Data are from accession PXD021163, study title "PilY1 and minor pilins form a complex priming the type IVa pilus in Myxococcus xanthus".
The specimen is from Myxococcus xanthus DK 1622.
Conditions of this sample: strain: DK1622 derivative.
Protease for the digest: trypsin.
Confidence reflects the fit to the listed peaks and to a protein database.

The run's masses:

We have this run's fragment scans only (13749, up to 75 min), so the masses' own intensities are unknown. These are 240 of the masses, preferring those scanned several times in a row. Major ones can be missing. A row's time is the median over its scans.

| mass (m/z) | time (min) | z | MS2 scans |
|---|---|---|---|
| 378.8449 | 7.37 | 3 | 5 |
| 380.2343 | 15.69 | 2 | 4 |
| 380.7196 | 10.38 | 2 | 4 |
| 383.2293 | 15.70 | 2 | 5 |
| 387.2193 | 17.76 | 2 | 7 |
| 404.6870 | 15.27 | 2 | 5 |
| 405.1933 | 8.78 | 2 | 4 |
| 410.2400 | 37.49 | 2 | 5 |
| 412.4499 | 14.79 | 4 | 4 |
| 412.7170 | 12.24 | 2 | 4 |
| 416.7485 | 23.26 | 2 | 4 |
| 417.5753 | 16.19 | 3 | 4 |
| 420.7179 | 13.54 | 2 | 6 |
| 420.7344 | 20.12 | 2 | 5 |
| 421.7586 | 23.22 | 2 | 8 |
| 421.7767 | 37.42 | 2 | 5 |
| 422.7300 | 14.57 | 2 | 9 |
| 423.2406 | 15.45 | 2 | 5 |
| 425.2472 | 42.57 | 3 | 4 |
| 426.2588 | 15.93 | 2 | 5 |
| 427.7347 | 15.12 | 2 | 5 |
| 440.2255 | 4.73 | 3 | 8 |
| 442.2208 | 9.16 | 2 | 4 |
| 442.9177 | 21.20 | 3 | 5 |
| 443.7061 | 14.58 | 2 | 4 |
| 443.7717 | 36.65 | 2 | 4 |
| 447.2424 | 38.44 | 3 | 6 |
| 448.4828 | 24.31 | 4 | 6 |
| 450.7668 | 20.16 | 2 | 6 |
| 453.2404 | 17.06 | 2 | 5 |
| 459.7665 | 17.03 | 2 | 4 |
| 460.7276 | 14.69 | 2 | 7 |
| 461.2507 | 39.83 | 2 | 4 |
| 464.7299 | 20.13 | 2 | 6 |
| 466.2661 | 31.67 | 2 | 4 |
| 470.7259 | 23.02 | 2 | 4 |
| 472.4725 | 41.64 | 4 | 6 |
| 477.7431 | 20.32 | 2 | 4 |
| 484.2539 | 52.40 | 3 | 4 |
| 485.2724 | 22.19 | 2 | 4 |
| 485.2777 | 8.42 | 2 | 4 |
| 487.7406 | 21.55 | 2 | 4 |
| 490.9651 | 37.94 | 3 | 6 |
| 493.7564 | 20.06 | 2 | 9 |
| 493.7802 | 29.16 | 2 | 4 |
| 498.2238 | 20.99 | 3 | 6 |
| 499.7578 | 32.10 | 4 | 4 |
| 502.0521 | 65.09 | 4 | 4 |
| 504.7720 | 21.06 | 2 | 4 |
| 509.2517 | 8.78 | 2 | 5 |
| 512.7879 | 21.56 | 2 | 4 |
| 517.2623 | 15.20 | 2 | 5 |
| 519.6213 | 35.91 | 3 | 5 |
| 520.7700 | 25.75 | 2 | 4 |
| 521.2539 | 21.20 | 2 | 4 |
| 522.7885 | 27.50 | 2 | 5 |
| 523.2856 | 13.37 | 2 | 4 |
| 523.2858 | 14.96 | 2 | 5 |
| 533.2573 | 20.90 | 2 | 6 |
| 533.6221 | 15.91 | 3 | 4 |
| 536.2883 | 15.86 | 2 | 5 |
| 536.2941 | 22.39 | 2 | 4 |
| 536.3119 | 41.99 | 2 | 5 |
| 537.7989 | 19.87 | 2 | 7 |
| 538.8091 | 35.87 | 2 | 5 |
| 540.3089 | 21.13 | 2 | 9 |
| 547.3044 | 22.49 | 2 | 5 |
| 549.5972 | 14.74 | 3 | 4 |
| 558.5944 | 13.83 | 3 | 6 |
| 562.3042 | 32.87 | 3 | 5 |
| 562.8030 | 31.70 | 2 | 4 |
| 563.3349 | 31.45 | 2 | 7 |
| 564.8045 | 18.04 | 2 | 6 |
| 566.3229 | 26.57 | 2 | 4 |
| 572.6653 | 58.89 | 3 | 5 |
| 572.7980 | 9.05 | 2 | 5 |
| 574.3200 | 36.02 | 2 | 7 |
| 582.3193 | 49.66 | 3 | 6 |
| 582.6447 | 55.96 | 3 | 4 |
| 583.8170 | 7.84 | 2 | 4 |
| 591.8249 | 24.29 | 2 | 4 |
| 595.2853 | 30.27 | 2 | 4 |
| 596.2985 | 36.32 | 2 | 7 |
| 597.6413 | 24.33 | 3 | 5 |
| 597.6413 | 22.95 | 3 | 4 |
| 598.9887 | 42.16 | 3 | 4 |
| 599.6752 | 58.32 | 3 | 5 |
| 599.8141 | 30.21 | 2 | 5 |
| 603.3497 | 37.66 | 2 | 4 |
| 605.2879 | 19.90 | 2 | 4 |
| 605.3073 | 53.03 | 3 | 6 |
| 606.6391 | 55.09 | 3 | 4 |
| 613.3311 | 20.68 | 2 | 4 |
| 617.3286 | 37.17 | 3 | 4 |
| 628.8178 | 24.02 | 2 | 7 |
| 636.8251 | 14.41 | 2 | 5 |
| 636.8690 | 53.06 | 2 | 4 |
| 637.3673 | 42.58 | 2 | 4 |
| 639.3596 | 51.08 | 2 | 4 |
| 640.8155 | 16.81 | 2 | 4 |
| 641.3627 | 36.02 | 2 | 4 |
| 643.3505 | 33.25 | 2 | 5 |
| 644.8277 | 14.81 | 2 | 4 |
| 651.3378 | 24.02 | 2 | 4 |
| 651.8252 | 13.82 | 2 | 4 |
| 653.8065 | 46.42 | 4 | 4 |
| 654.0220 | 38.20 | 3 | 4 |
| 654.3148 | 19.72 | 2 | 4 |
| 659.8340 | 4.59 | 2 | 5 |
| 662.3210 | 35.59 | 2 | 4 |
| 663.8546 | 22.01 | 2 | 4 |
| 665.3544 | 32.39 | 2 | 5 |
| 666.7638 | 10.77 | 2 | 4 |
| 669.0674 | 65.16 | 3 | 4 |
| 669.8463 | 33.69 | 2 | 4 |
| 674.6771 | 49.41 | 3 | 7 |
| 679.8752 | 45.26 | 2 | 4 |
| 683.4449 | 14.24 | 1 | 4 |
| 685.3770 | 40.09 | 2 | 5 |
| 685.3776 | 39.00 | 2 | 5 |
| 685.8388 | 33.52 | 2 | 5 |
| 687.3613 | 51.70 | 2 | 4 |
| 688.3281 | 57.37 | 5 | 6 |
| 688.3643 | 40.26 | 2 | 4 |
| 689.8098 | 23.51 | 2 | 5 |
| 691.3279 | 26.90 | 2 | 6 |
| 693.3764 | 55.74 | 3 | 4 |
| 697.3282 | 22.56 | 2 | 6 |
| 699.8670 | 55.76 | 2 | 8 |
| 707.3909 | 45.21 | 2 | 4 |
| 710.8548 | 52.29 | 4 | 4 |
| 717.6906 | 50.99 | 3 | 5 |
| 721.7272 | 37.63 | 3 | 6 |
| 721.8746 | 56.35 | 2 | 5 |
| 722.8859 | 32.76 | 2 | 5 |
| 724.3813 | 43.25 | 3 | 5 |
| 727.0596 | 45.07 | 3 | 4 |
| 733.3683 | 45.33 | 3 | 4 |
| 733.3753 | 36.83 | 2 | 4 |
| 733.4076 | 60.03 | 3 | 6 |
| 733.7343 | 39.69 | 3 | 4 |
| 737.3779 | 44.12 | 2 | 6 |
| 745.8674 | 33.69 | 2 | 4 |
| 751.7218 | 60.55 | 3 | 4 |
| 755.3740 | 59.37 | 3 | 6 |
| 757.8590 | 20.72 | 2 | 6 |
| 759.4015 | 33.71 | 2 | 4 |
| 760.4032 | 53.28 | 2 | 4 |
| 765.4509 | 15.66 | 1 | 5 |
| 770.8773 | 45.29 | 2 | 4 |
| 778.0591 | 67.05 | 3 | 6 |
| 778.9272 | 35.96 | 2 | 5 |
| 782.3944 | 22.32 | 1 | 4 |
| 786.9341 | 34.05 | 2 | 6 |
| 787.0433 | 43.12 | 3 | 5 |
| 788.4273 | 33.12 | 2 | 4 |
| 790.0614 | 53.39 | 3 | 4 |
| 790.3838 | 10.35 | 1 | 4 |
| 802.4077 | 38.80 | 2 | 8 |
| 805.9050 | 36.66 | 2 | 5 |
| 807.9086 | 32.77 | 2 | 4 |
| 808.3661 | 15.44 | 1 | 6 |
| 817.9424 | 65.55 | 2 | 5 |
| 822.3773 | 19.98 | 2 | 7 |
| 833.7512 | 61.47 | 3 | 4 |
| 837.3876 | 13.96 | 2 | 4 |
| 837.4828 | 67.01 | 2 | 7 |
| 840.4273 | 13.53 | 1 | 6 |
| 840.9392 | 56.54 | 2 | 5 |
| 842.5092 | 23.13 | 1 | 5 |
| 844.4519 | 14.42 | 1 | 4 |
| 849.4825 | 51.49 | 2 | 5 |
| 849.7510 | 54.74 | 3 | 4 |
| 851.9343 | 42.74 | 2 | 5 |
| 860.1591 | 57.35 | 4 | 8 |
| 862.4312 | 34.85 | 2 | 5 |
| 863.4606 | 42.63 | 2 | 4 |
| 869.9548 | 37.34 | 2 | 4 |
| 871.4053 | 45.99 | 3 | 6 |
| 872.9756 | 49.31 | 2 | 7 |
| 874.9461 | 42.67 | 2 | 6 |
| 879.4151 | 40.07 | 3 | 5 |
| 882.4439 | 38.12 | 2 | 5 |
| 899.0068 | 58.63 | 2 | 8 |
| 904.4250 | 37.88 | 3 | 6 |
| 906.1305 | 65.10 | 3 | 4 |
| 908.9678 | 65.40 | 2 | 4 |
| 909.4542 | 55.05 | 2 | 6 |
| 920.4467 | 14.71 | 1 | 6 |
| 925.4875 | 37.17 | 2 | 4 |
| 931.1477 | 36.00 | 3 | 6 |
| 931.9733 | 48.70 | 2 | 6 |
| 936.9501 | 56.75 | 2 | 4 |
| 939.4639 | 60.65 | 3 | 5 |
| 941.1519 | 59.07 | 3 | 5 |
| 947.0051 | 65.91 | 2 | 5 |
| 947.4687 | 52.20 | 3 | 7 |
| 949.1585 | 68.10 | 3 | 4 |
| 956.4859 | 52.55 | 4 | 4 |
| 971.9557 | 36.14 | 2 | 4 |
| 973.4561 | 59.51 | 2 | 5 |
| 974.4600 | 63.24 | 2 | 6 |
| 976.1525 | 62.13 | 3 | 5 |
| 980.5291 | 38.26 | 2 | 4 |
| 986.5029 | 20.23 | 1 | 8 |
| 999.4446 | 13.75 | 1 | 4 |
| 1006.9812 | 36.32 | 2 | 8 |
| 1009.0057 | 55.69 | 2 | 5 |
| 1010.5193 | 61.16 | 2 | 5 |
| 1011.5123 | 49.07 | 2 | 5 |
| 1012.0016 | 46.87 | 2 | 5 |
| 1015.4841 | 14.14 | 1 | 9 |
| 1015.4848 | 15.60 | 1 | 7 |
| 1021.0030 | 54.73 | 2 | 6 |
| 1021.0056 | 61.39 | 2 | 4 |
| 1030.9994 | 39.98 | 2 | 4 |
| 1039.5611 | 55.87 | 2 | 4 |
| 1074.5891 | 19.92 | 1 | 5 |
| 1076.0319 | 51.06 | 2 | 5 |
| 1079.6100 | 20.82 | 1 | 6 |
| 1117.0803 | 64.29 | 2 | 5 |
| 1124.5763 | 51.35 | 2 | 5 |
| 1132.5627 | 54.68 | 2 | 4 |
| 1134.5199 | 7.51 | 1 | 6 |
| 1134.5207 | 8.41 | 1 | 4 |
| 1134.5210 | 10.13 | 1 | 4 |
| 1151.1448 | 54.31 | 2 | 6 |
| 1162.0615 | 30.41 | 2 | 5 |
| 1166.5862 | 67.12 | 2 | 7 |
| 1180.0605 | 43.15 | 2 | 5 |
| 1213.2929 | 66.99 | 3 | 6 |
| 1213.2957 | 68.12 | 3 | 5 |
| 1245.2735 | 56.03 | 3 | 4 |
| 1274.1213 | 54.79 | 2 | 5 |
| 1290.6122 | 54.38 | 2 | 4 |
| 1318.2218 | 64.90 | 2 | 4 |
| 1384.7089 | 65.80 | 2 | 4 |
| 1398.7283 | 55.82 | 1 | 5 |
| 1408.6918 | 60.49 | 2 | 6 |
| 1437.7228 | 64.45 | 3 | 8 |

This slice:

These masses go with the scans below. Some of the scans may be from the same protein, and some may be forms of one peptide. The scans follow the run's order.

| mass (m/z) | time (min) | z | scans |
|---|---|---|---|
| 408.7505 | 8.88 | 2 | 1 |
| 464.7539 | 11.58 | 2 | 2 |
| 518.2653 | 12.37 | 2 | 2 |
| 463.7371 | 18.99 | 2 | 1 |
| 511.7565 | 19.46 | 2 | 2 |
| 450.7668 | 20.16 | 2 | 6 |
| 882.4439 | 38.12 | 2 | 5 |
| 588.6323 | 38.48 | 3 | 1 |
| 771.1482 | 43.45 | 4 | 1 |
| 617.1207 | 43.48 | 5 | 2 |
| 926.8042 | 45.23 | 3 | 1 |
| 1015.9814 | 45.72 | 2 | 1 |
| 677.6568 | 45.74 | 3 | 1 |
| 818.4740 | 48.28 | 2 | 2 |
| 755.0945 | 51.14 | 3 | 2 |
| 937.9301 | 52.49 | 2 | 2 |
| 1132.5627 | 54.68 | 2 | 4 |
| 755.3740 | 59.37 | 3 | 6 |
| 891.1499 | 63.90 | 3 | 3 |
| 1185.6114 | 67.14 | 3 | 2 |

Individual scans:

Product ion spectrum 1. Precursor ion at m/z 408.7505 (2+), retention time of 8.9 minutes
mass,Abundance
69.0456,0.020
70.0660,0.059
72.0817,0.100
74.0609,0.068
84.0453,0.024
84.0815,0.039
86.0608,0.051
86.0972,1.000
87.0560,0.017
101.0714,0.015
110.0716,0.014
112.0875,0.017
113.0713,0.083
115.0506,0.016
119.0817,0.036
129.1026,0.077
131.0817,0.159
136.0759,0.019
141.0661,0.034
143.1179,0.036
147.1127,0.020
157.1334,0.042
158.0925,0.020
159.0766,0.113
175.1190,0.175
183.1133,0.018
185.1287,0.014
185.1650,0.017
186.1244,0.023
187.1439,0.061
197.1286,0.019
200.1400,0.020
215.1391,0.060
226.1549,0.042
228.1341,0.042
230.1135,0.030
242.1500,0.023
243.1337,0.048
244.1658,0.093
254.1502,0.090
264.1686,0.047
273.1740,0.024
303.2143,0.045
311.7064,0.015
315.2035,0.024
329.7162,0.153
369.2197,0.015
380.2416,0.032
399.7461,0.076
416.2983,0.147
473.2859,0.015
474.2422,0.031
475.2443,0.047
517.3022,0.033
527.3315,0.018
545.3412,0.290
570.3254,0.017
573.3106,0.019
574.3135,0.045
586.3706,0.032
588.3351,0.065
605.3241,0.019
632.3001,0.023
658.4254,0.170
Top hit: GTLEIKR, probability 50% or GTLELKR, probability 50%
Protein: Outer membrane protein P1 (MXAN_7040, Q1CWS0)
Explained peaks (top candidate): imm. T 74.0609; imm. E-H2O 84.0453; imm. K-NH3 84.0815; imm. L/I 86.0972; imm. R-NH3 112.0875; a2 131.0817; b2-H2O 141.0661; y1-NH3 158.0925; b2 159.0766; y1 175.1190; TL-CO internal 187.1439; TL-H2O internal 197.1286; TL internal 215.1391; LE internal 243.1337; a3 244.1658; b3-H2O 254.1502; y4-H2O^2+ 264.1686; y4^2+ 273.1740; y2 303.2143; y5^2+ 329.7162; y6^2+ 380.2416; p-H2O^2+ 399.7461; y3 416.2983; y4-H2O 527.3315; y4 545.3412; y5 658.4254

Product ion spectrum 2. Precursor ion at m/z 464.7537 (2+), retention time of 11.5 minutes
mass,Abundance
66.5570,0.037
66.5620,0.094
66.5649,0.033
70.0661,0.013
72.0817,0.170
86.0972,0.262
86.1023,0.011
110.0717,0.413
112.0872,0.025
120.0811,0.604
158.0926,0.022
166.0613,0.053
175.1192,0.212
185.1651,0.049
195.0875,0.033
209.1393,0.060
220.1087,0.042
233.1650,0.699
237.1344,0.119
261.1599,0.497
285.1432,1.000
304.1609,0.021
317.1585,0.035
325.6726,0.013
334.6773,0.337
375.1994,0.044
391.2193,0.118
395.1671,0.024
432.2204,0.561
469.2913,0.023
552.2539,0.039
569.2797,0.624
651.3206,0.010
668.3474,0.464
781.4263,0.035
Top hit: FLVHGAER, probability 99%
Protein: Lipoprotein (MXAN_6574, Q1CY27)
Explained peaks: imm. V 72.0817; imm. L/I 86.0972; imm. H 110.0717; imm. R-NH3 112.0872; imm. F 120.0811; y1-NH3 158.0926; y1 175.1192; HG internal 195.0875; VH-CO internal 209.1393; a2 233.1650; VH internal 237.1344; b2 261.1599; y5^2+ 285.1432; y2 304.1609; y6-H2O^2+ 325.6726; y6^2+ 334.6773; y3 375.1994; y7^2+ 391.2193; HGAE internal 395.1671; y4 432.2204; y5-NH3 552.2539; y5 569.2797; y6-NH3 651.3206; y6 668.3474; y7 781.4263

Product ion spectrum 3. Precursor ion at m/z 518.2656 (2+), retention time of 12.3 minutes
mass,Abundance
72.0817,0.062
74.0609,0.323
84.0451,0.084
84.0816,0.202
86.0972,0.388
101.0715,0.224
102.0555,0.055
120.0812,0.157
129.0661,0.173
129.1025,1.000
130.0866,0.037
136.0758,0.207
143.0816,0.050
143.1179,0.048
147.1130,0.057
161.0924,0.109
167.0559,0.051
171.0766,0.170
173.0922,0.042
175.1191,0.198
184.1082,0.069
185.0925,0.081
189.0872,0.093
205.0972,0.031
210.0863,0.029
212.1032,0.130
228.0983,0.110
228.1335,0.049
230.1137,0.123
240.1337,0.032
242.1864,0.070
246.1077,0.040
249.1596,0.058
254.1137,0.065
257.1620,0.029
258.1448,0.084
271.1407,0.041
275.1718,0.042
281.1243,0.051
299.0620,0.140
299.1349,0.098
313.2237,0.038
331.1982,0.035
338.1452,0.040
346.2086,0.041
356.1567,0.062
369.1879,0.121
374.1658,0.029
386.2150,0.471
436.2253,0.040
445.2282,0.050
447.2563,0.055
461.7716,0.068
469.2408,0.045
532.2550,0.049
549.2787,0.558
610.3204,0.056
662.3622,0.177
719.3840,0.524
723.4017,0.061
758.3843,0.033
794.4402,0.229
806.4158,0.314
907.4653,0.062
Top hit: GATSGIYPNR, probability 99%
Protein: Lipoprotein (MXAN_6574, Q1CY27)
Explained peaks: imm. T 74.0609; imm. L/I 86.0972; a2 101.0715; b2 129.0661; imm. Y 136.0758; TS-CO internal 161.0924; TS-H2O internal 171.0766; AT internal 173.0922; y1 175.1191; TS internal 189.0872; b3-H2O 212.1032; TSG-H2O internal 228.0983; b3 230.1137; SGI-H2O internal 240.1337; TSG internal 246.1077; SGI internal 258.1448; b4-H2O 299.1349; b5-H2O 356.1567; y3-NH3 369.1879; b5 374.1658; y3 386.2150; y8-H2O^2+ 445.2282; b6-H2O 469.2408; y4-NH3 532.2550; y4 549.2787; y5 662.3622; y6 719.3840; y7 806.4158; y8 907.4653

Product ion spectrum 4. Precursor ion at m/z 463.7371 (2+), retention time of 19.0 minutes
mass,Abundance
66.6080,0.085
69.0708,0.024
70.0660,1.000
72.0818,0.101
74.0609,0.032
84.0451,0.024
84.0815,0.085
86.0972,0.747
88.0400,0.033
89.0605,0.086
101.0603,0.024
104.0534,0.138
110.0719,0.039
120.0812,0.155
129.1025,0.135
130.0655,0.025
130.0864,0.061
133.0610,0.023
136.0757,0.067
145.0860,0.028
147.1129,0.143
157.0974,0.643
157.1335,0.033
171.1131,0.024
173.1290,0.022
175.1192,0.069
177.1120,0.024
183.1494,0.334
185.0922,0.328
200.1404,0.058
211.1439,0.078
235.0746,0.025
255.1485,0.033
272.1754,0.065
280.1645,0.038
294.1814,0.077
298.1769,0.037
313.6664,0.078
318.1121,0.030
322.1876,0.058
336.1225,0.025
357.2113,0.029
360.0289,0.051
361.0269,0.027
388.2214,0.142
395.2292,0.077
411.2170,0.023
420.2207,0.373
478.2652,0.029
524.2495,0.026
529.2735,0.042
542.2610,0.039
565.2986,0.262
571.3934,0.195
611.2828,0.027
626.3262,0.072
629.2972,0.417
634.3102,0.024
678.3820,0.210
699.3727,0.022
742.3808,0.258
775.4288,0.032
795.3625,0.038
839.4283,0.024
Top hit: SPISM(ox)TFK, probability 99%
Protein: Outer membrane protein P1 (MXAN_7040, Q1CWS0)
Explained peaks: imm. P 70.0660; imm. T 74.0609; imm. K-NH3 84.0815; imm. L/I 86.0972; imm. M 104.0534; imm. F 120.0812; y1-H2O 129.1025; y1-NH3 130.0864; y1 147.1129; a2 157.0974; PI-CO internal 183.1494; b2 185.0922; PI internal 211.1439; SM(ox) internal 235.0746; b3-H2O 280.1645; y2 294.1814; b3 298.1769; SM(ox)T-H2O internal 318.1121; SM(ox)T internal 336.1225; y7-CH4SO^2+ 388.2214; y3 395.2292; y7-H2O^2+ 411.2170; y7^2+ 420.2207; y4-CH4SO 478.2652; y4-H2O 524.2495; y4 542.2610; y5-CH4SO 565.2986; y5-H2O 611.2828; y5 629.2972; y6-CH4SO 678.3820; y6 742.3808; y7 839.4283

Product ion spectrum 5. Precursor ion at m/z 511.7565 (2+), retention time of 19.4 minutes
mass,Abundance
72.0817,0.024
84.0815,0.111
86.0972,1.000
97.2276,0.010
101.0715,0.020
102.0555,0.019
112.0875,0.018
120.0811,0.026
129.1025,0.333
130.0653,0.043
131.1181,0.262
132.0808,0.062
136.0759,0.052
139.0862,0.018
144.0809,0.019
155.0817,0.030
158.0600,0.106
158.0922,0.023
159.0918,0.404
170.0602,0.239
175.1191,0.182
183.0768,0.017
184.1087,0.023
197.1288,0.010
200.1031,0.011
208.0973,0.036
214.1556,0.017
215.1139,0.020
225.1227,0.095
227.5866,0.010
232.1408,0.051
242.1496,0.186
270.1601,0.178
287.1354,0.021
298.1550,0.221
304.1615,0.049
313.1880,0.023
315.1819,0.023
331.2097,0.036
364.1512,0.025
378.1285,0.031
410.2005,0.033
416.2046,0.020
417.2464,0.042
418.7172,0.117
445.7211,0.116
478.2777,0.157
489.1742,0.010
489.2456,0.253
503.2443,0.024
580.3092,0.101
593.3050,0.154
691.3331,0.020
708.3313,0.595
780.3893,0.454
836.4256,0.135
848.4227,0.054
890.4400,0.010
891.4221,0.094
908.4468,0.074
Top hit: WKDDFVGR, probability 99%
Protein: Outer membrane protein P1 (MXAN_7040, Q1CWS0)
Explained peaks: imm. V 72.0817; imm. K-NH3 84.0815; imm. R-NH3 112.0875; imm. F 120.0811; y1-NH3 158.0922; imm. W 159.0918; y1 175.1191; y2-NH3 215.1139; y2 232.1408; b2-NH3 298.1550; b2 315.1819; y3 331.2097; DDF internal 378.1285; y7-NH3^2+ 410.2005; y7^2+ 418.7172; y4 478.2777; p-NH3^2+ 503.2443; y5 593.3050; y6 708.3313; y7 836.4256
Further peaks fit a co-eluting peptide: IQAEYLER/2 at m/z 511.27, with b2 242.1496; y2 304.1615; b3 313.1880; y3 417.2464; y4 580.3092; y6 780.3893; y7 908.4468

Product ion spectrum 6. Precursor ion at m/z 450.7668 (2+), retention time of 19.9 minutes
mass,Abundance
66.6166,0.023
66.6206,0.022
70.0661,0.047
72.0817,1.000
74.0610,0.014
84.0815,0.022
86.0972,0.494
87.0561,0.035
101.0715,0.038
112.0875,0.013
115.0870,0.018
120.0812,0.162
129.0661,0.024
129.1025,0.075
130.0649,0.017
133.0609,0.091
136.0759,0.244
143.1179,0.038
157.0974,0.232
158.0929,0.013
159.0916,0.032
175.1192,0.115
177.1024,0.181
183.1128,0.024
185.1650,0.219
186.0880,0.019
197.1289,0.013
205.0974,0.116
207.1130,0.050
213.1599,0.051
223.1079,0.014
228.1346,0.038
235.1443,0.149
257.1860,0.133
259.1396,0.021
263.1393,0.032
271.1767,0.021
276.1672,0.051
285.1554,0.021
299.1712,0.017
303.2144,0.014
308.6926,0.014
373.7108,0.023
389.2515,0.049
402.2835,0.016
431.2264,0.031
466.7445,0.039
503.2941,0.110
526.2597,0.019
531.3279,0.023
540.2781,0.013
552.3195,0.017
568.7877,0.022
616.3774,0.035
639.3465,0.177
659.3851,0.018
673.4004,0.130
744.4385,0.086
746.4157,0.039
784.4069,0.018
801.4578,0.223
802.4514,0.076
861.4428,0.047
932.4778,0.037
Top hit: VGAGLNITR, probability 99%
Protein: Outer membrane protein P1 (MXAN_7040, Q1CWS0)
Explained peaks: imm. V 72.0817; imm. T 74.0610; imm. L/I 86.0972; imm. N 87.0561; GA-CO internal 101.0715; imm. R-NH3 112.0875; GA internal 129.0661; a2 129.1025; b2 157.0974; y1-NH3 158.0929; y1 175.1192; GAG internal 186.0880; b3 228.1346; y2-NH3 259.1396; y2 276.1672; b4 285.1554; GAGL internal 299.1712; y5^2+ 308.6926; y3 389.2515; y4 503.2941; y5 616.3774; y6 673.4004; y7 744.4385; y8 801.4578
Further peaks fit a co-eluting peptide: LVGFADSQEVKR/3 at m/z 450.25, with b2 213.1599; y2 303.2144; y3 402.2835; y4 531.3279; y5 659.3851; y6 746.4157; y7 861.4428; y8 932.4778

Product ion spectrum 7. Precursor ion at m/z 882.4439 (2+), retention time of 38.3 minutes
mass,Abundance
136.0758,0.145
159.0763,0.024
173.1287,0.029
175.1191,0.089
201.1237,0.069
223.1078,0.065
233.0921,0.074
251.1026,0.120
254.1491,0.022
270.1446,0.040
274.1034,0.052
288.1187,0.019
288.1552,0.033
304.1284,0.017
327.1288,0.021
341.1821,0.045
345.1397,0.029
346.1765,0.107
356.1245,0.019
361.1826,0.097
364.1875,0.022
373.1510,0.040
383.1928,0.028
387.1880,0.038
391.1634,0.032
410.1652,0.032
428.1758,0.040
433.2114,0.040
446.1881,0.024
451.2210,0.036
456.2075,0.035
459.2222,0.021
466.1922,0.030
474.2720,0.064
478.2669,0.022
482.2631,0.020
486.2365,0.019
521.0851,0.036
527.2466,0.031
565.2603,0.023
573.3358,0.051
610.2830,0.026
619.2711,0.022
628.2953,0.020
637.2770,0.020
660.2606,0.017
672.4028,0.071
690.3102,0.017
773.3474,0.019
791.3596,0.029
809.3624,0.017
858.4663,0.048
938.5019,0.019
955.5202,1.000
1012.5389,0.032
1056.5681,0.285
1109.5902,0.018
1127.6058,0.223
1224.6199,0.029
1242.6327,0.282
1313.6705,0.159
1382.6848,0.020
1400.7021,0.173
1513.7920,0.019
Top hit: YSLSADATPGEVVIGER, probability 99%
Protein: Lipoprotein (MXAN_6574, Q1CY27)
Explained peaks: imm. Y 136.0758; SA internal 159.0763; SL-CO internal 173.1287; y1 175.1191; SL internal 201.1237; a2 223.1078; b2-H2O 233.0921; b2 251.1026; ATP internal 270.1446; SAD internal 274.1034; DAT internal 288.1187; SLS internal 288.1552; SADA internal 345.1397; b3-H2O 346.1765; y3 361.1826; b3 364.1875; PGEV internal 383.1928; LSAD internal 387.1880; b4-H2O 433.2114; b4 451.2210; y4 474.2720; y9^2+ 478.2669; PGEVV internal 482.2631; y5 573.3358; b6-H2O 619.2711; b6 637.2770; y6 672.4028; b7-H2O 690.3102; b8-H2O 791.3596; b8 809.3624; y8 858.4663; y9-NH3 938.5019; y9 955.5202; y10 1056.5681; y11-H2O 1109.5902; y11 1127.6058; y12-H2O 1224.6199; y12 1242.6327; y13 1313.6705; y14-H2O 1382.6848; y14 1400.7021; y15 1513.7920

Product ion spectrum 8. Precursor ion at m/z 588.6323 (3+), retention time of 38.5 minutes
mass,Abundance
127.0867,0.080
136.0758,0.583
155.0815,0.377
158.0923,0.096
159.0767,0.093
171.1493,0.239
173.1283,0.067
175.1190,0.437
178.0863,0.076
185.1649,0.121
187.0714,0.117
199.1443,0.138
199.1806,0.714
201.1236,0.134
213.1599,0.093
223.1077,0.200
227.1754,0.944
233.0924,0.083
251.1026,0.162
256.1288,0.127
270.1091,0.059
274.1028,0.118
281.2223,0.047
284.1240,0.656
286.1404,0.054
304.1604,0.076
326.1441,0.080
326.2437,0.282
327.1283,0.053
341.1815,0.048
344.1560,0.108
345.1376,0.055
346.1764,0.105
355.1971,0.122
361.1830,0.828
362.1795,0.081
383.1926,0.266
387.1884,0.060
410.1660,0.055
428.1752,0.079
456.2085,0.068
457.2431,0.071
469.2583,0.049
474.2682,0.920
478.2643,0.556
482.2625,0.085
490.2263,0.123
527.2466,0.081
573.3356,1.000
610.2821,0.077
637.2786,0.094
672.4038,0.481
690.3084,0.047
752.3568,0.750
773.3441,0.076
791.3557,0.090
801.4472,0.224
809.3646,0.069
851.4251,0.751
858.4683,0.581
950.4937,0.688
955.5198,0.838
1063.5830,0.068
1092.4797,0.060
Same neutral mass as scan 7, in a different charge state and at about the same time. The peaks in common include scan 7's y1, y3, y4, y5, y6, y8, y9 and y9^2+.
Top hit: YSLSADATPGEVVIGER, probability 99%
Protein: Lipoprotein (MXAN_6574, Q1CY27)
Explained peaks: PG-CO internal 127.0867; imm. Y 136.0758; PG internal 155.0815; y1-NH3 158.0923; SA internal 159.0767; VV-CO internal 171.1493; SL-CO internal 173.1283; y1 175.1190; VI-CO internal 185.1649; AD internal 187.0714; VV internal 199.1443; SL internal 201.1236; VI internal 213.1599; a2 223.1077; b2-H2O 233.0924; b2 251.1026; TPG internal 256.1288; SAD internal 274.1028; PGE internal 284.1240; GEV internal 286.1404; y2 304.1604; y3-NH3 344.1560; SADA internal 345.1376; b3-H2O 346.1764; y3 361.1830; PGEV internal 383.1926; LSAD internal 387.1884; y4-NH3 457.2431; y9-H2O^2+ 469.2583; y4 474.2682; y9^2+ 478.2643; PGEVV internal 482.2625; y5 573.3356; b6 637.2786; y6 672.4038; b7-H2O 690.3084; b8-H2O 791.3557; y7 801.4472; b8 809.3646; y8 858.4683; y9 955.5198; b11 1092.4797
Further peaks fit a co-eluting peptide: LLVVYVEGER/2 at m/z 588.84, with b2 227.1754; b3 326.2437; y4 490.2263; y6 752.3568; y7 851.4251; y8 950.4937; y9 1063.5830

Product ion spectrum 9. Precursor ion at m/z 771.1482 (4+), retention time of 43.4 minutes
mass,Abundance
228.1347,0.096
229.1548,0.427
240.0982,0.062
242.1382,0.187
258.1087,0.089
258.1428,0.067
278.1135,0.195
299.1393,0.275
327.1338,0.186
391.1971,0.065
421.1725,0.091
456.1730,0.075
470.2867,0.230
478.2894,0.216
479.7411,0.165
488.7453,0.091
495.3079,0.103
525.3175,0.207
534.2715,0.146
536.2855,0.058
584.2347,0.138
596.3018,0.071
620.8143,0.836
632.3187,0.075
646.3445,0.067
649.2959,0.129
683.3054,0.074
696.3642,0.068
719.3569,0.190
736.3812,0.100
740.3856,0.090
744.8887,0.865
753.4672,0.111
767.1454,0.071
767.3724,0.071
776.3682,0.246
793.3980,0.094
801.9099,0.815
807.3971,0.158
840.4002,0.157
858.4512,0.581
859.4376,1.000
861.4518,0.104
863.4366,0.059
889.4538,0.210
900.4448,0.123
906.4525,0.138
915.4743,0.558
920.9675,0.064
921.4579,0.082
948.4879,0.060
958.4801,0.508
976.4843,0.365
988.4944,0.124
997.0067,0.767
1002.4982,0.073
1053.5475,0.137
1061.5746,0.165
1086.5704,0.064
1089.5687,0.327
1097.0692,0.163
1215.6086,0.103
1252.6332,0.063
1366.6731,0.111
Top hit: FRAQESGLSIYNINPTVAYQVHDRFR, probability 99%
Protein: Outer membrane protein P1 (MXAN_7040, Q1CWS0)
Explained peaks: NI internal 228.1347; QE-H2O internal 240.0982; QE internal 258.1087; SGL internal 258.1428; YN internal 278.1135; IYN internal 391.1971; y3 478.2894; b9-H2O^2+ 479.7411; b9^2+ 488.7453; b10-H2O^2+ 536.2855; y9^2+ 596.3018; b5 632.3187; y11^2+ 696.3642; y12-NH3^2+ 736.3812; b13^2+ 740.3856; y12^2+ 744.8887; b7 776.3682; y13-NH3^2+ 793.3980; y13^2+ 801.9099; y14^2+ 858.4512; a8 861.4518; b8 889.4538; y15^2+ 915.4743; a9 948.4879; b9-H2O 958.4801; b9 976.4843; y16-NH3^2+ 988.4944; y16^2+ 997.0067; y17^2+ 1053.5475; a10 1061.5746; b10 1089.5687; y18^2+ 1097.0692; b11 1252.6332; b12 1366.6731
Further peaks fit a co-eluting peptide: YYEQVPLNLMDR/2 at m/z 770.88, with b2 327.1338; b3 456.1730; y4 534.2715; b4 584.2347; b5 683.3054

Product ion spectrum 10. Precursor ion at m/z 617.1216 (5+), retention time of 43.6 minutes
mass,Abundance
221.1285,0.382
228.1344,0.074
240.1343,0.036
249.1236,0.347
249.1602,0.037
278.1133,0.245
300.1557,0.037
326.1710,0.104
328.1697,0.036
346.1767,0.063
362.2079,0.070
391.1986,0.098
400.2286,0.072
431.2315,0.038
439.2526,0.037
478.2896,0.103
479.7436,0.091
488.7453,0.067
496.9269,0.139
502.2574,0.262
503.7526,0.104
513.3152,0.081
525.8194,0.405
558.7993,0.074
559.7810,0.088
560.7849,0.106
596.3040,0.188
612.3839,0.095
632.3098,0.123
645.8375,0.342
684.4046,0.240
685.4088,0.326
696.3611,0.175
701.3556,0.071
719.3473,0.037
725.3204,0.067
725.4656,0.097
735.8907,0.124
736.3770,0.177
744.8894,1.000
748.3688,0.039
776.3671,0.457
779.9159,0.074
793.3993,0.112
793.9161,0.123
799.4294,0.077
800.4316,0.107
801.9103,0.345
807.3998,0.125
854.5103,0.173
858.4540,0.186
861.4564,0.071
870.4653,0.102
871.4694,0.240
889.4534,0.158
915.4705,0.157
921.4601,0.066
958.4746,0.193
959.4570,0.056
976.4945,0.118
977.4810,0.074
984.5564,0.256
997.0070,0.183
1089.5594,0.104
The same neutral mass as scan 9, at another charge and at about the same time. Shared peaks include that scan's y3, y9^2+, y11^2+, y12^2+, y13^2+, y14^2+, y15^2+ and y16^2+.
Top hit: FRAQESGLSIYNINPTVAYQVHDRFR, probability 99%
Protein: Outer membrane protein P1 (MXAN_7040, Q1CWS0)
Explained peaks: NI internal 228.1344; YN internal 278.1133; IYN internal 391.1986; y3 478.2896; b9-H2O^2+ 479.7436; b9^2+ 488.7453; y12^3+ 496.9269; y8^2+ 560.7849; y9^2+ 596.3040; b5 632.3098; y10^2+ 645.8375; y11^2+ 696.3611; b6 719.3473; y12-H2O^2+ 735.8907; y12-NH3^2+ 736.3770; y12^2+ 744.8894; a7 748.3688; b7 776.3671; y13-NH3^2+ 793.3993; y13^2+ 801.9103; y14^2+ 858.4540; a8 861.4564; b8 889.4534; y15^2+ 915.4705; b9-H2O 958.4746; b9-NH3 959.4570; b9 976.4945; y16^2+ 997.0070; b10 1089.5594

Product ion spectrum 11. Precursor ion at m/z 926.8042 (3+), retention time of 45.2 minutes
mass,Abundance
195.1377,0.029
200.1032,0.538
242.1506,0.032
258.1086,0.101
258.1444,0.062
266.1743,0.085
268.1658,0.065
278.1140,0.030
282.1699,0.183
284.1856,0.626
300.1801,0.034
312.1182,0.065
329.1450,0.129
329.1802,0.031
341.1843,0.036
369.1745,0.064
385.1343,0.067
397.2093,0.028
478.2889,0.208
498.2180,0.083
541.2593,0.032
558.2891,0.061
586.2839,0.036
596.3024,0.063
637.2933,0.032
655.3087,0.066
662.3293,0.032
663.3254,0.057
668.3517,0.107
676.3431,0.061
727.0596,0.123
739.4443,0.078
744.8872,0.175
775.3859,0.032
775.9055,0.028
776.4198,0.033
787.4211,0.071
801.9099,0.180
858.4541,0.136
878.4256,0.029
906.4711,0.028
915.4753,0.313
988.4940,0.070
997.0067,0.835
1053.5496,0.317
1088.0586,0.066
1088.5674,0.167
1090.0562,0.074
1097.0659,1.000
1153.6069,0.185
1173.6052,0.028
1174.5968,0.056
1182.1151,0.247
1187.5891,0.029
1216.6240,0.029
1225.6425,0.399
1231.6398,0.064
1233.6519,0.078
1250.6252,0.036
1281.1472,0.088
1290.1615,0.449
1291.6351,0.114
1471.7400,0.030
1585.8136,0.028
Against scan 9, the neutral mass is about 303.17 Da lighter. Recurring here: that scan's y9^2+, y12^2+, y13^2+, y14^2+, y15^2+, y16^2+, y17^2+ and y18^2+. Shifted by that mass: that scan's b5 to 329.1450 (b3 here), b8 to 586.2839 (b6 here).
Top hit: AQESGLSIYNINPTVAYQVHDRFR, probability 99%
Protein: Outer membrane protein P1 (MXAN_7040, Q1CWS0)
Explained peaks: b2 200.1032; QE internal 258.1086; SGL internal 258.1444; YN internal 278.1140; b3-NH3 312.1182; b3 329.1450; y3 478.2889; a6 558.2891; b6 586.2839; y9^2+ 596.3024; b7-H2O 655.3087; y12^2+ 744.8872; y13^2+ 801.9099; y14^2+ 858.4541; y15-H2O^2+ 906.4711; y15^2+ 915.4753; y16-NH3^2+ 988.4940; y16^2+ 997.0067; y17^2+ 1053.5496; y18-H2O^2+ 1088.0586; y18-H2O^2+ isotope 1088.5674; y18^2+ 1097.0659; y19^2+ 1153.6069; y20^2+ 1182.1151; y21-H2O^2+ 1216.6240; y21^2+ 1225.6425; y22-H2O^2+ 1281.1472; y22^2+ 1290.1615; y12-NH3 1471.7400

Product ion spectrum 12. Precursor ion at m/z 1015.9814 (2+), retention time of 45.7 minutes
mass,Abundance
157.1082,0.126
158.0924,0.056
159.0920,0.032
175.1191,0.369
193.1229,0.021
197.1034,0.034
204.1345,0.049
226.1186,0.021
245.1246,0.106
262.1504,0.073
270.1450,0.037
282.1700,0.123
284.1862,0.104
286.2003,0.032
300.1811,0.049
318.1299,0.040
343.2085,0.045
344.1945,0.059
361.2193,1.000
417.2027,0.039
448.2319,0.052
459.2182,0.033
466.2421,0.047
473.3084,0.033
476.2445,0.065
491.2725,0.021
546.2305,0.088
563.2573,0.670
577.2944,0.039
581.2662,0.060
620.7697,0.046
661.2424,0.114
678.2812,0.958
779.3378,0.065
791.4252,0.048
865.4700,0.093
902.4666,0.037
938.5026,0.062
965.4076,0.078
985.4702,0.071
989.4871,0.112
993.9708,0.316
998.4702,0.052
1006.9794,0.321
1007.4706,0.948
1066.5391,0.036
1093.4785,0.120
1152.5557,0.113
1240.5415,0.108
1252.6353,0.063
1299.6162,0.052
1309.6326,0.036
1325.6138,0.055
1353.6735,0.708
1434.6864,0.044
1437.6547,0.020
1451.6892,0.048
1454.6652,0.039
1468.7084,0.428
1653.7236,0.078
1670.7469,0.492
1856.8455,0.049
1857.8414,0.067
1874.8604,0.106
Top hit: RGAYDDTWQFITTDVSR, probability 99%
Protein: Lipoprotein (MXAN_6574, Q1CY27)
Explained peaks: y1-H2O 157.1082; y1-NH3 158.0924; imm. W 159.0920; y1 175.1191; b2-NH3 197.1034; y2-NH3 245.1246; y2 262.1504; TTD internal 318.1299; y3-H2O 343.2085; y3-NH3 344.1945; y3 361.2193; b4 448.2319; y4-NH3 459.2182; y4 476.2445; b5-NH3 546.2305; b5 563.2573; y5 577.2944; b10^2+ 620.7697; b6 678.2812; b7 779.3378; y7 791.4252; y8 938.5026; b8 965.4076; p-H2O^2+ 1006.9794; p-NH3^2+ 1007.4706; y9 1066.5391; b9 1093.4785; b10 1240.5415; y10 1252.6353; y11 1353.6735; b12-NH3 1437.6547; y12-NH3 1451.6892; b12 1454.6652; y12 1468.7084; b14-NH3 1653.7236; b14 1670.7469; b16 1856.8455; y16-NH3 1857.8414; y16 1874.8604

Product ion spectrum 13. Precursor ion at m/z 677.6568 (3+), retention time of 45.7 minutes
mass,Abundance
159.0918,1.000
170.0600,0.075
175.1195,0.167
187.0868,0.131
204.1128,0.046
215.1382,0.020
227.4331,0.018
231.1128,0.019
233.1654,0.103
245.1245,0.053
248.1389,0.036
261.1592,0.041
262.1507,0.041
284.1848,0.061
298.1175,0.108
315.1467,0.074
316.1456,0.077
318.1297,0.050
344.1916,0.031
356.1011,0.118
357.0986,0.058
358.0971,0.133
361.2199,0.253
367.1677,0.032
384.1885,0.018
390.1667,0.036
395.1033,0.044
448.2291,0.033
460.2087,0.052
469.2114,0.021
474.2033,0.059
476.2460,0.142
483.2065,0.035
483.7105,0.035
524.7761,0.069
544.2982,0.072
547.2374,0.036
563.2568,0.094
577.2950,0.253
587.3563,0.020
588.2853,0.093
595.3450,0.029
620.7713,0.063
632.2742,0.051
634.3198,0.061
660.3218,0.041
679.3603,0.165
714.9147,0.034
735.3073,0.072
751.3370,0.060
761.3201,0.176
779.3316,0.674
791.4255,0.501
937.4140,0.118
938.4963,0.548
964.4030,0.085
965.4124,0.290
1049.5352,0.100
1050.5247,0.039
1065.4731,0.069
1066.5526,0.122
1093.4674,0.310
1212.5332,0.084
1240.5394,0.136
The same neutral mass as scan 12, at another charge and at about the same time. The peaks in common include that scan's y1, y2, y3, y4, y5, y7, y8 and y9.
Top hit: RGAYDDTWQFITTDVSR, probability 99%
Protein: Lipoprotein (MXAN_6574, Q1CY27)
Explained peaks: imm. W 159.0918; y1 175.1195; IT internal 215.1382; FI-CO internal 233.1654; y2-NH3 245.1245; FI internal 261.1592; y2 262.1507; WQ internal 315.1467; TTD internal 318.1297; y3-NH3 344.1916; y3 361.2199; b7^2+ 390.1667; b4 448.2291; b8-H2O^2+ 474.2033; y4 476.2460; b8^2+ 483.2065; b8^2+ isotope 483.7105; y9-H2O^2+ 524.7761; b9^2+ 547.2374; b5 563.2568; y5 577.2950; b10^2+ 620.7713; a7 751.3370; b7-H2O 761.3201; b7 779.3316; y7 791.4255; a8 937.4140; y8 938.4963; b8 965.4124; y9-NH3 1049.5352; a9 1065.4731; y9 1066.5526; b9 1093.4674; b10 1240.5394

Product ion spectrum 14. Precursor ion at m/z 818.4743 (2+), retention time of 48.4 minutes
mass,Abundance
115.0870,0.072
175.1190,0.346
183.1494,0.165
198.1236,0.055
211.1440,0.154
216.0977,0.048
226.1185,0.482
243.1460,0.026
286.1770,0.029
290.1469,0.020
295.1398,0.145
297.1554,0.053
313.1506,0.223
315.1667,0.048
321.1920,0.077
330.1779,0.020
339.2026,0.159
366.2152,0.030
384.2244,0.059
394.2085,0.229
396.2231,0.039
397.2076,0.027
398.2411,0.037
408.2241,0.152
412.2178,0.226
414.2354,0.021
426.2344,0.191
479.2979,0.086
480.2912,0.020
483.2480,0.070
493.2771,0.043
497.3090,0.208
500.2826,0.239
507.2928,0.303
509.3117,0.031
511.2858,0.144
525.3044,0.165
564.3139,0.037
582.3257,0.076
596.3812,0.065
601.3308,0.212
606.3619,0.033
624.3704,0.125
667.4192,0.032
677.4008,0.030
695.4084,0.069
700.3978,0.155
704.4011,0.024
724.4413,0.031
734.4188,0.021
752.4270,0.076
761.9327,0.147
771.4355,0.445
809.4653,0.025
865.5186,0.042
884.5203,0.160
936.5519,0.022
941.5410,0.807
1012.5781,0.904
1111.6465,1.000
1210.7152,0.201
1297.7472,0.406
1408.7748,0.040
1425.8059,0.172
Top hit: LPQSVVAGIAVTPLDR, probability 99%
Protein: Outer membrane protein P1 (MXAN_7040, Q1CWS0)
Explained peaks: y1 175.1190; a2 183.1494; PQ-CO internal 198.1236; b2 211.1440; QS internal 216.0977; PQ internal 226.1185; SVV internal 286.1770; y2 290.1469; PQS-H2O internal 295.1398; QSV-H2O internal 297.1554; PQS internal 313.1506; QSV internal 315.1667; b3-H2O 321.1920; b3 339.2026; a4 398.2411; b4-H2O 408.2241; PQSV internal 412.2178; QSVV internal 414.2354; b4 426.2344; a5 497.3090; y4 500.2826; b5-H2O 507.2928; PQSVV internal 511.2858; b5 525.3044; PQSVVA internal 582.3257; y5 601.3308; b6-H2O 606.3619; b6 624.3704; b7-H2O 677.4008; b7 695.4084; y6 700.3978; y14-H2O^2+ 704.4011; b8-H2O 734.4188; b8 752.4270; y15^2+ 761.9327; y7 771.4355; p-H2O^2+ 809.4653; b9 865.5186; y8 884.5203; b10 936.5519; y9 941.5410; y10 1012.5781; y11 1111.6465; y12 1210.7152; y13 1297.7472; y14-NH3 1408.7748; y14 1425.8059

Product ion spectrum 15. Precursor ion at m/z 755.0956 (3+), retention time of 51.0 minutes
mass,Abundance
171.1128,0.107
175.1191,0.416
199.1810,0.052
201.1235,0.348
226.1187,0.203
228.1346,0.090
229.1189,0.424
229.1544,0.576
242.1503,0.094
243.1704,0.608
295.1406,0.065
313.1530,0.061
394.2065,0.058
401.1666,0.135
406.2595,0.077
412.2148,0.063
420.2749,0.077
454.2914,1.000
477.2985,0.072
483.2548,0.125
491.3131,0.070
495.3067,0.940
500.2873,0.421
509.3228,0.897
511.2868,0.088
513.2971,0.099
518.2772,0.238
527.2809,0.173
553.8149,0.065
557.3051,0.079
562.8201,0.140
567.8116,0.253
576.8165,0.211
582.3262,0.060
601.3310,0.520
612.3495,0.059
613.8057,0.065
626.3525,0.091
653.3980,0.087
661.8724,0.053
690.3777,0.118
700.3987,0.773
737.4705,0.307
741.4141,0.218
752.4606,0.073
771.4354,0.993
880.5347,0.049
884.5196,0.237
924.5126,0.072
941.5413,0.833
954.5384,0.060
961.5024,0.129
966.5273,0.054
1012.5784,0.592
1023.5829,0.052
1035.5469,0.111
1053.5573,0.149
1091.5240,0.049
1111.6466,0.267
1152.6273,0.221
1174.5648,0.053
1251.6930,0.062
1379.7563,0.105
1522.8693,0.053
Relative to scan 14, the neutral mass is about 627.33 Da heavier. Shared peaks include scan 14's y4, y5, y6, y7, y8, y9, y10 and y11. Moved by the same mass: that scan's b3 to 966.5273 (b9 here), b4 to 1053.5573 (b10 here), b5 to 1152.6273 (b11 here), b6 to 1251.6930 (b12 here), b8 to 1379.7563 (b14 here).
Top hit: VEGDVKLPQSVVAGIAVTPLDR, probability 99%
Protein: Outer membrane protein P1 (MXAN_7040, Q1CWS0)
Explained peaks: VA internal 171.1128; y1 175.1191; a2 201.1235; PQ internal 226.1187; VAG internal 228.1346; b2 229.1189; AGI internal 242.1503; PQS-H2O internal 295.1406; PQS internal 313.1530; b4 401.1666; y4-NH3 483.2548; y4 500.2873; PQSVV internal 511.2868; b10-H2O^2+ 518.2772; b10^2+ 527.2809; b11-H2O^2+ 567.8116; b11^2+ 576.8165; PQSVVA internal 582.3262; y5 601.3310; b12^2+ 626.3525; b13^2+ 661.8724; b14^2+ 690.3777; y6 700.3987; b7 741.4141; y7 771.4354; y8 884.5196; y9-NH3 924.5126; y9 941.5413; b9 966.5273; y10 1012.5784; b10-H2O 1035.5469; b10 1053.5573; y11 1111.6466; b11 1152.6273; b12 1251.6930; b14 1379.7563; y15 1522.8693

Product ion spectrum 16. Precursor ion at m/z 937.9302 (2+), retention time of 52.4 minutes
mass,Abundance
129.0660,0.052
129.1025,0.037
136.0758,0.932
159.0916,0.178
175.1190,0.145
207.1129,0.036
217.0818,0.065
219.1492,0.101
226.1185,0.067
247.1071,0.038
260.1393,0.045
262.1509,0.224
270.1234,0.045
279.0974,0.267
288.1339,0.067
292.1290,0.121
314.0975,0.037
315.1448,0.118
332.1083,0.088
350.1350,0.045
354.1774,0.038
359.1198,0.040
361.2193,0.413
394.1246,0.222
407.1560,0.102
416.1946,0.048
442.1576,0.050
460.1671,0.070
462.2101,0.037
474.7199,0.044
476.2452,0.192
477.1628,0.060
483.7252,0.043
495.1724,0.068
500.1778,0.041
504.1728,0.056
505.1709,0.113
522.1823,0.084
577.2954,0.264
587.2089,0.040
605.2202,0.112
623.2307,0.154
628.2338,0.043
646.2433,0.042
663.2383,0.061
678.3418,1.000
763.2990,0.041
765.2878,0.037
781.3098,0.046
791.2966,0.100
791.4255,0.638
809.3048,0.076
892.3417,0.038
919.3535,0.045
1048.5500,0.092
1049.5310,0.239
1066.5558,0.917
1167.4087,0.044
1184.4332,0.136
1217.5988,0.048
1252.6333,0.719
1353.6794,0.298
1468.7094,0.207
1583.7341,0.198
Against scan 12, this peptide measures about 156.10 Da lighter. The peaks in common include that scan's y3, y4, y5, y7, y9, y10, y11 and y12. Moved by the same mass: scan 12's b4 to 292.1290 (b3 here), b5 to 407.1560 (b4 here), b6 to 522.1823 (b5 here), b7 to 623.2307 (b6 here), b8 to 809.3048 (b7 here).
Top hit: GAYDDTWQFITTDVSR, probability 99%
Protein: Lipoprotein (MXAN_6574, Q1CY27)
Explained peaks: b2 129.0660; imm. Y 136.0758; imm. W 159.0916; y1 175.1190; DT internal 217.0818; TW-CO internal 260.1393; y2 262.1509; TW-H2O internal 270.1234; YD internal 279.0974; TW internal 288.1339; b3 292.1290; DDT-H2O internal 314.0975; WQ internal 315.1448; DDT internal 332.1083; AYD internal 350.1350; y3 361.2193; YDD internal 394.1246; b4 407.1560; TWQ internal 416.1946; WQF internal 462.2101; y4 476.2452; YDDT internal 495.1724; b5-H2O 504.1728; b5 522.1823; y5 577.2954; b6-H2O 605.2202; b6 623.2307; y6 678.3418; a7 781.3098; b7-H2O 791.2966; y7 791.4255; b7 809.3048; b8-H2O 919.3535; y9-H2O 1048.5500; y9-NH3 1049.5310; y9 1066.5558; y10 1252.6333; y11 1353.6794; y12 1468.7094; y13 1583.7341

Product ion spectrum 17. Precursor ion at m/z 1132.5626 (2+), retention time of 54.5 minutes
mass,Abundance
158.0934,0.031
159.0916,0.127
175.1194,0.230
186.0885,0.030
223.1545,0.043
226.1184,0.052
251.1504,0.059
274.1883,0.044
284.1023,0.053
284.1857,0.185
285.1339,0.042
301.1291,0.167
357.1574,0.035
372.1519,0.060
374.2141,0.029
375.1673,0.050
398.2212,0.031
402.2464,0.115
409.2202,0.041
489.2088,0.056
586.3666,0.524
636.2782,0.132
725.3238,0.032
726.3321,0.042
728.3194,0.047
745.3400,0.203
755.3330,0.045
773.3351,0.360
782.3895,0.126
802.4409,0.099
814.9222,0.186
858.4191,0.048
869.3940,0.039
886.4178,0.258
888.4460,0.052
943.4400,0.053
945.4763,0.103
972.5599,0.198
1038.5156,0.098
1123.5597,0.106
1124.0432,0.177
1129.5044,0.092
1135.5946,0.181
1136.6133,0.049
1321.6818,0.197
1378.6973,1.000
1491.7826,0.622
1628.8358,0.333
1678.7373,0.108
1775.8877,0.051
Top hit: STWNFHLGGEYGITDALQVR, probability 99%
Protein: Outer membrane protein P1 (MXAN_7040, Q1CWS0)
Explained peaks: y1-NH3 158.0934; imm. W 159.0916; y1 175.1194; HL-CO internal 223.1545; HL internal 251.1504; y2 274.1883; FH internal 285.1339; WN internal 301.1291; b3-H2O 357.1574; b3 375.1673; FHL internal 398.2212; y3 402.2464; b4 489.2088; y5 586.3666; b5 636.2782; a6 745.3400; b6-H2O 755.3330; b6 773.3351; y7 802.4409; y15^2+ 814.9222; a7 858.4191; b7-NH3 869.3940; b7 886.4178; y16^2+ 888.4460; b8 943.4400; y17^2+ 945.4763; y18^2+ 1038.5156; p-H2O^2+ 1123.5597; p-NH3^2+ 1124.0432; b10 1129.5044; y10 1135.5946; y12 1321.6818; y13 1378.6973; y14 1491.7826; y15 1628.8358; b15 1678.7373; y16 1775.8877

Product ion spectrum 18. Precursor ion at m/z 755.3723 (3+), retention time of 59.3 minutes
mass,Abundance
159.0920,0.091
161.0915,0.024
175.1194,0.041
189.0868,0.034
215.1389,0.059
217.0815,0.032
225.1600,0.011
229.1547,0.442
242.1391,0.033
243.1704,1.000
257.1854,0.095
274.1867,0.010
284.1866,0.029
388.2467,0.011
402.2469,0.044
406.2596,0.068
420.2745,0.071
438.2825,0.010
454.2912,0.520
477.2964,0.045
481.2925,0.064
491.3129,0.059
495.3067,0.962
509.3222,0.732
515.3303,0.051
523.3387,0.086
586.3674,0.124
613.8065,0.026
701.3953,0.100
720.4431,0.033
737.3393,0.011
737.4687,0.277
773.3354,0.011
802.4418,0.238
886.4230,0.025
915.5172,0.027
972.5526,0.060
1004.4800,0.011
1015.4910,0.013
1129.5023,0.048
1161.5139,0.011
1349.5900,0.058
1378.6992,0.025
The same neutral mass as scan 17, in a different charge state, but 5 min later. Shared peaks include scan 17's b7, b10, y1, y2, y3, y5, y7 and y13.
Top hit: STWNFHLGGEYGITDALQVR, probability 99%
Protein: Outer membrane protein P1 (MXAN_7040, Q1CWS0)
Explained peaks: imm. W 159.0920; a2 161.0915; y1 175.1194; b2 189.0868; y2 274.1867; y3 402.2469; y4 515.3303; y5 586.3674; y6 701.3953; b6 773.3354; y7 802.4418; b7 886.4230; y8 915.5172; y9 972.5526; b10 1129.5023; b12 1349.5900; y13 1378.6992

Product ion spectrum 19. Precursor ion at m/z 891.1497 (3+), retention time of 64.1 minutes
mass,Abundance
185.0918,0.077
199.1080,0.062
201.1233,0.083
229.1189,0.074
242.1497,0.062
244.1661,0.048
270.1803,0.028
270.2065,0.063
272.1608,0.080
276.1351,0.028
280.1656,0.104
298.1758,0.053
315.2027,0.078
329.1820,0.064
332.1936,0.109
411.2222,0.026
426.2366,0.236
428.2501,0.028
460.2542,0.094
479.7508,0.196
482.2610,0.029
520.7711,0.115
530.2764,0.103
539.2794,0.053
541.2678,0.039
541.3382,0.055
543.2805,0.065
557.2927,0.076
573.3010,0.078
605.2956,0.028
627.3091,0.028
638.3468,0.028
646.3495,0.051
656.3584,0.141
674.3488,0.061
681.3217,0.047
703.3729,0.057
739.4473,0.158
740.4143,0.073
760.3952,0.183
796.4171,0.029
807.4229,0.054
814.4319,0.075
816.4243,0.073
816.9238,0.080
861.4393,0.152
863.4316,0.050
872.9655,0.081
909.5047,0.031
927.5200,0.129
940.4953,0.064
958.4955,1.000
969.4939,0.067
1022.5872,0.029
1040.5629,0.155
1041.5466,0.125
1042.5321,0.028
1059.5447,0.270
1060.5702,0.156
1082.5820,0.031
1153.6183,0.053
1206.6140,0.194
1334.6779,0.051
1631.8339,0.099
Top hit: LDVTAGVTGILPSLQFTPTGGSVQGQK, probability 99%
Protein: Outer membrane protein P1 (MXAN_7040, Q1CWS0)
Explained peaks: PS internal 185.0918; TP internal 199.1080; a2 201.1233; b2 229.1189; LQ internal 242.1497; VTA internal 272.1608; QF internal 276.1351; y5^2+ 280.1656; LPS internal 298.1758; SLQ internal 329.1820; y3 332.1936; b4-H2O 411.2222; PSLQ internal 426.2366; y4 460.2542; y10^2+ 479.7508; b5-H2O 482.2610; y11^2+ 530.2764; b6-H2O 539.2794; b6 557.2927; PSLQF internal 573.3010; b7-H2O 638.3468; y6 646.3495; b7 656.3584; PSLQFT internal 674.3488; y7 703.3729; y8 760.3952; b9-H2O 796.4171; y16-H2O^2+ 807.4229; b9 814.4319; y16^2+ 816.4243; y16^2+ isotope 816.9238; y9 861.4393; y17^2+ 872.9655; b10-H2O 909.5047; b10 927.5200; y10-H2O 940.4953; y10 958.4955; b11-H2O 1022.5872; y11-H2O 1041.5466; y11 1059.5447; y12 1206.6140; y13 1334.6779; y16 1631.8339

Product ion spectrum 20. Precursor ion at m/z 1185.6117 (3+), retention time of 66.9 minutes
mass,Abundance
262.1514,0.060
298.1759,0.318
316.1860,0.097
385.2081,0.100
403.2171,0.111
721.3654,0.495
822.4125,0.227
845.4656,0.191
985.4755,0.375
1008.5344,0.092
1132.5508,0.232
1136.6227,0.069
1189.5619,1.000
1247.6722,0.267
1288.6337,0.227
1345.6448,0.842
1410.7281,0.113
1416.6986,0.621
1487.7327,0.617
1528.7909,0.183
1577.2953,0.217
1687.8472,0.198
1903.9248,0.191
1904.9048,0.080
Top hit: TTLSPPPHVFAVYKITDSLAAGVGFYTPFGASSR, probability 45% or TTLSPPPHVFAVYKLTDSLAAGVGFYTPFGASSR, probability 45%
Protein: Outer membrane protein P1 (MXAN_7040, Q1CWS0)
Explained peaks (top candidate): y2 262.1514; b3-H2O 298.1759; b3 316.1860; b4-H2O 385.2081; b4 403.2171; y7 721.3654; y8 822.4125; y9 985.4755; y10 1132.5508; y11 1189.5619; b12 1247.6722; y12 1288.6337; y13 1345.6448; b13 1410.7281; y14 1416.6986; y15 1487.7327; y17 1687.8472; y19 1903.9248

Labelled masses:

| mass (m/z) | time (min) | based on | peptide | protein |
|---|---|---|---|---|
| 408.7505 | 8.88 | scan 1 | GTLEIKR (I or L uncertain) | Outer membrane protein P1 (Q1CWS0) |
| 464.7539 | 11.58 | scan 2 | FLVHGAER | Lipoprotein (Q1CY27) |
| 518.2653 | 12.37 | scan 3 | GATSGIYPNR | Lipoprotein (Q1CY27) |
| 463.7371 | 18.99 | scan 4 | SPISM(ox)TFK | Outer membrane protein P1 (Q1CWS0) |
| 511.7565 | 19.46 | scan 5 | WKDDFVGR | Outer membrane protein P1 (Q1CWS0) |
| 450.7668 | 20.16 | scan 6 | VGAGLNITR | Outer membrane protein P1 (Q1CWS0) |
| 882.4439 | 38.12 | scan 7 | YSLSADATPGEVVIGER | Lipoprotein (Q1CY27) |
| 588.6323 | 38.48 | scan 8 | YSLSADATPGEVVIGER | Lipoprotein (Q1CY27) |
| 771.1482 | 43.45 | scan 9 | FRAQESGLSIYNINPTVAYQVHDRFR | Outer membrane protein P1 (Q1CWS0) |
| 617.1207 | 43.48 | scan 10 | FRAQESGLSIYNINPTVAYQVHDRFR | Outer membrane protein P1 (Q1CWS0) |
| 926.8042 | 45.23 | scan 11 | AQESGLSIYNINPTVAYQVHDRFR | Outer membrane protein P1 (Q1CWS0) |
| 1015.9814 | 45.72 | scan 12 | RGAYDDTWQFITTDVSR | Lipoprotein (Q1CY27) |
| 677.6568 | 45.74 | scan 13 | RGAYDDTWQFITTDVSR | Lipoprotein (Q1CY27) |
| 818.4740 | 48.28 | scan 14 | LPQSVVAGIAVTPLDR | Outer membrane protein P1 (Q1CWS0) |
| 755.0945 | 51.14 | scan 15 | VEGDVKLPQSVVAGIAVTPLDR | Outer membrane protein P1 (Q1CWS0) |
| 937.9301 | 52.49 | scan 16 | GAYDDTWQFITTDVSR | Lipoprotein (Q1CY27) |
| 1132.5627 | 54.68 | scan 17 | STWNFHLGGEYGITDALQVR | Outer membrane protein P1 (Q1CWS0) |
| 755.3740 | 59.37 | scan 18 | STWNFHLGGEYGITDALQVR | Outer membrane protein P1 (Q1CWS0) |
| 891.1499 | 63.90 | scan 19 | LDVTAGVTGILPSLQFTPTGGSVQGQK | Outer membrane protein P1 (Q1CWS0) |
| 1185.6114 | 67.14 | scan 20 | TTLSPPPHVFAVYKITDSLAAGVGFYTPFGASSR (I or L uncertain) | Outer membrane protein P1 (Q1CWS0) |

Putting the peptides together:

- Scans 1, 4, 5, 6, 9, 10, 11, 14, 15, 17, 18, 19 and 20: 11 peptides of Outer membrane protein P1 (MXAN_7040, Q1CWS0). These scans cover residues 60-170, 213-220, 241-262 and 300-319 of its 397 residues.
- Scans 2, 3, 7, 8, 12, 13 and 16: 5 peptides of Lipoprotein (MXAN_6574, Q1CY27). These scans cover residues 263-280 and 438-471 of its 513 residues.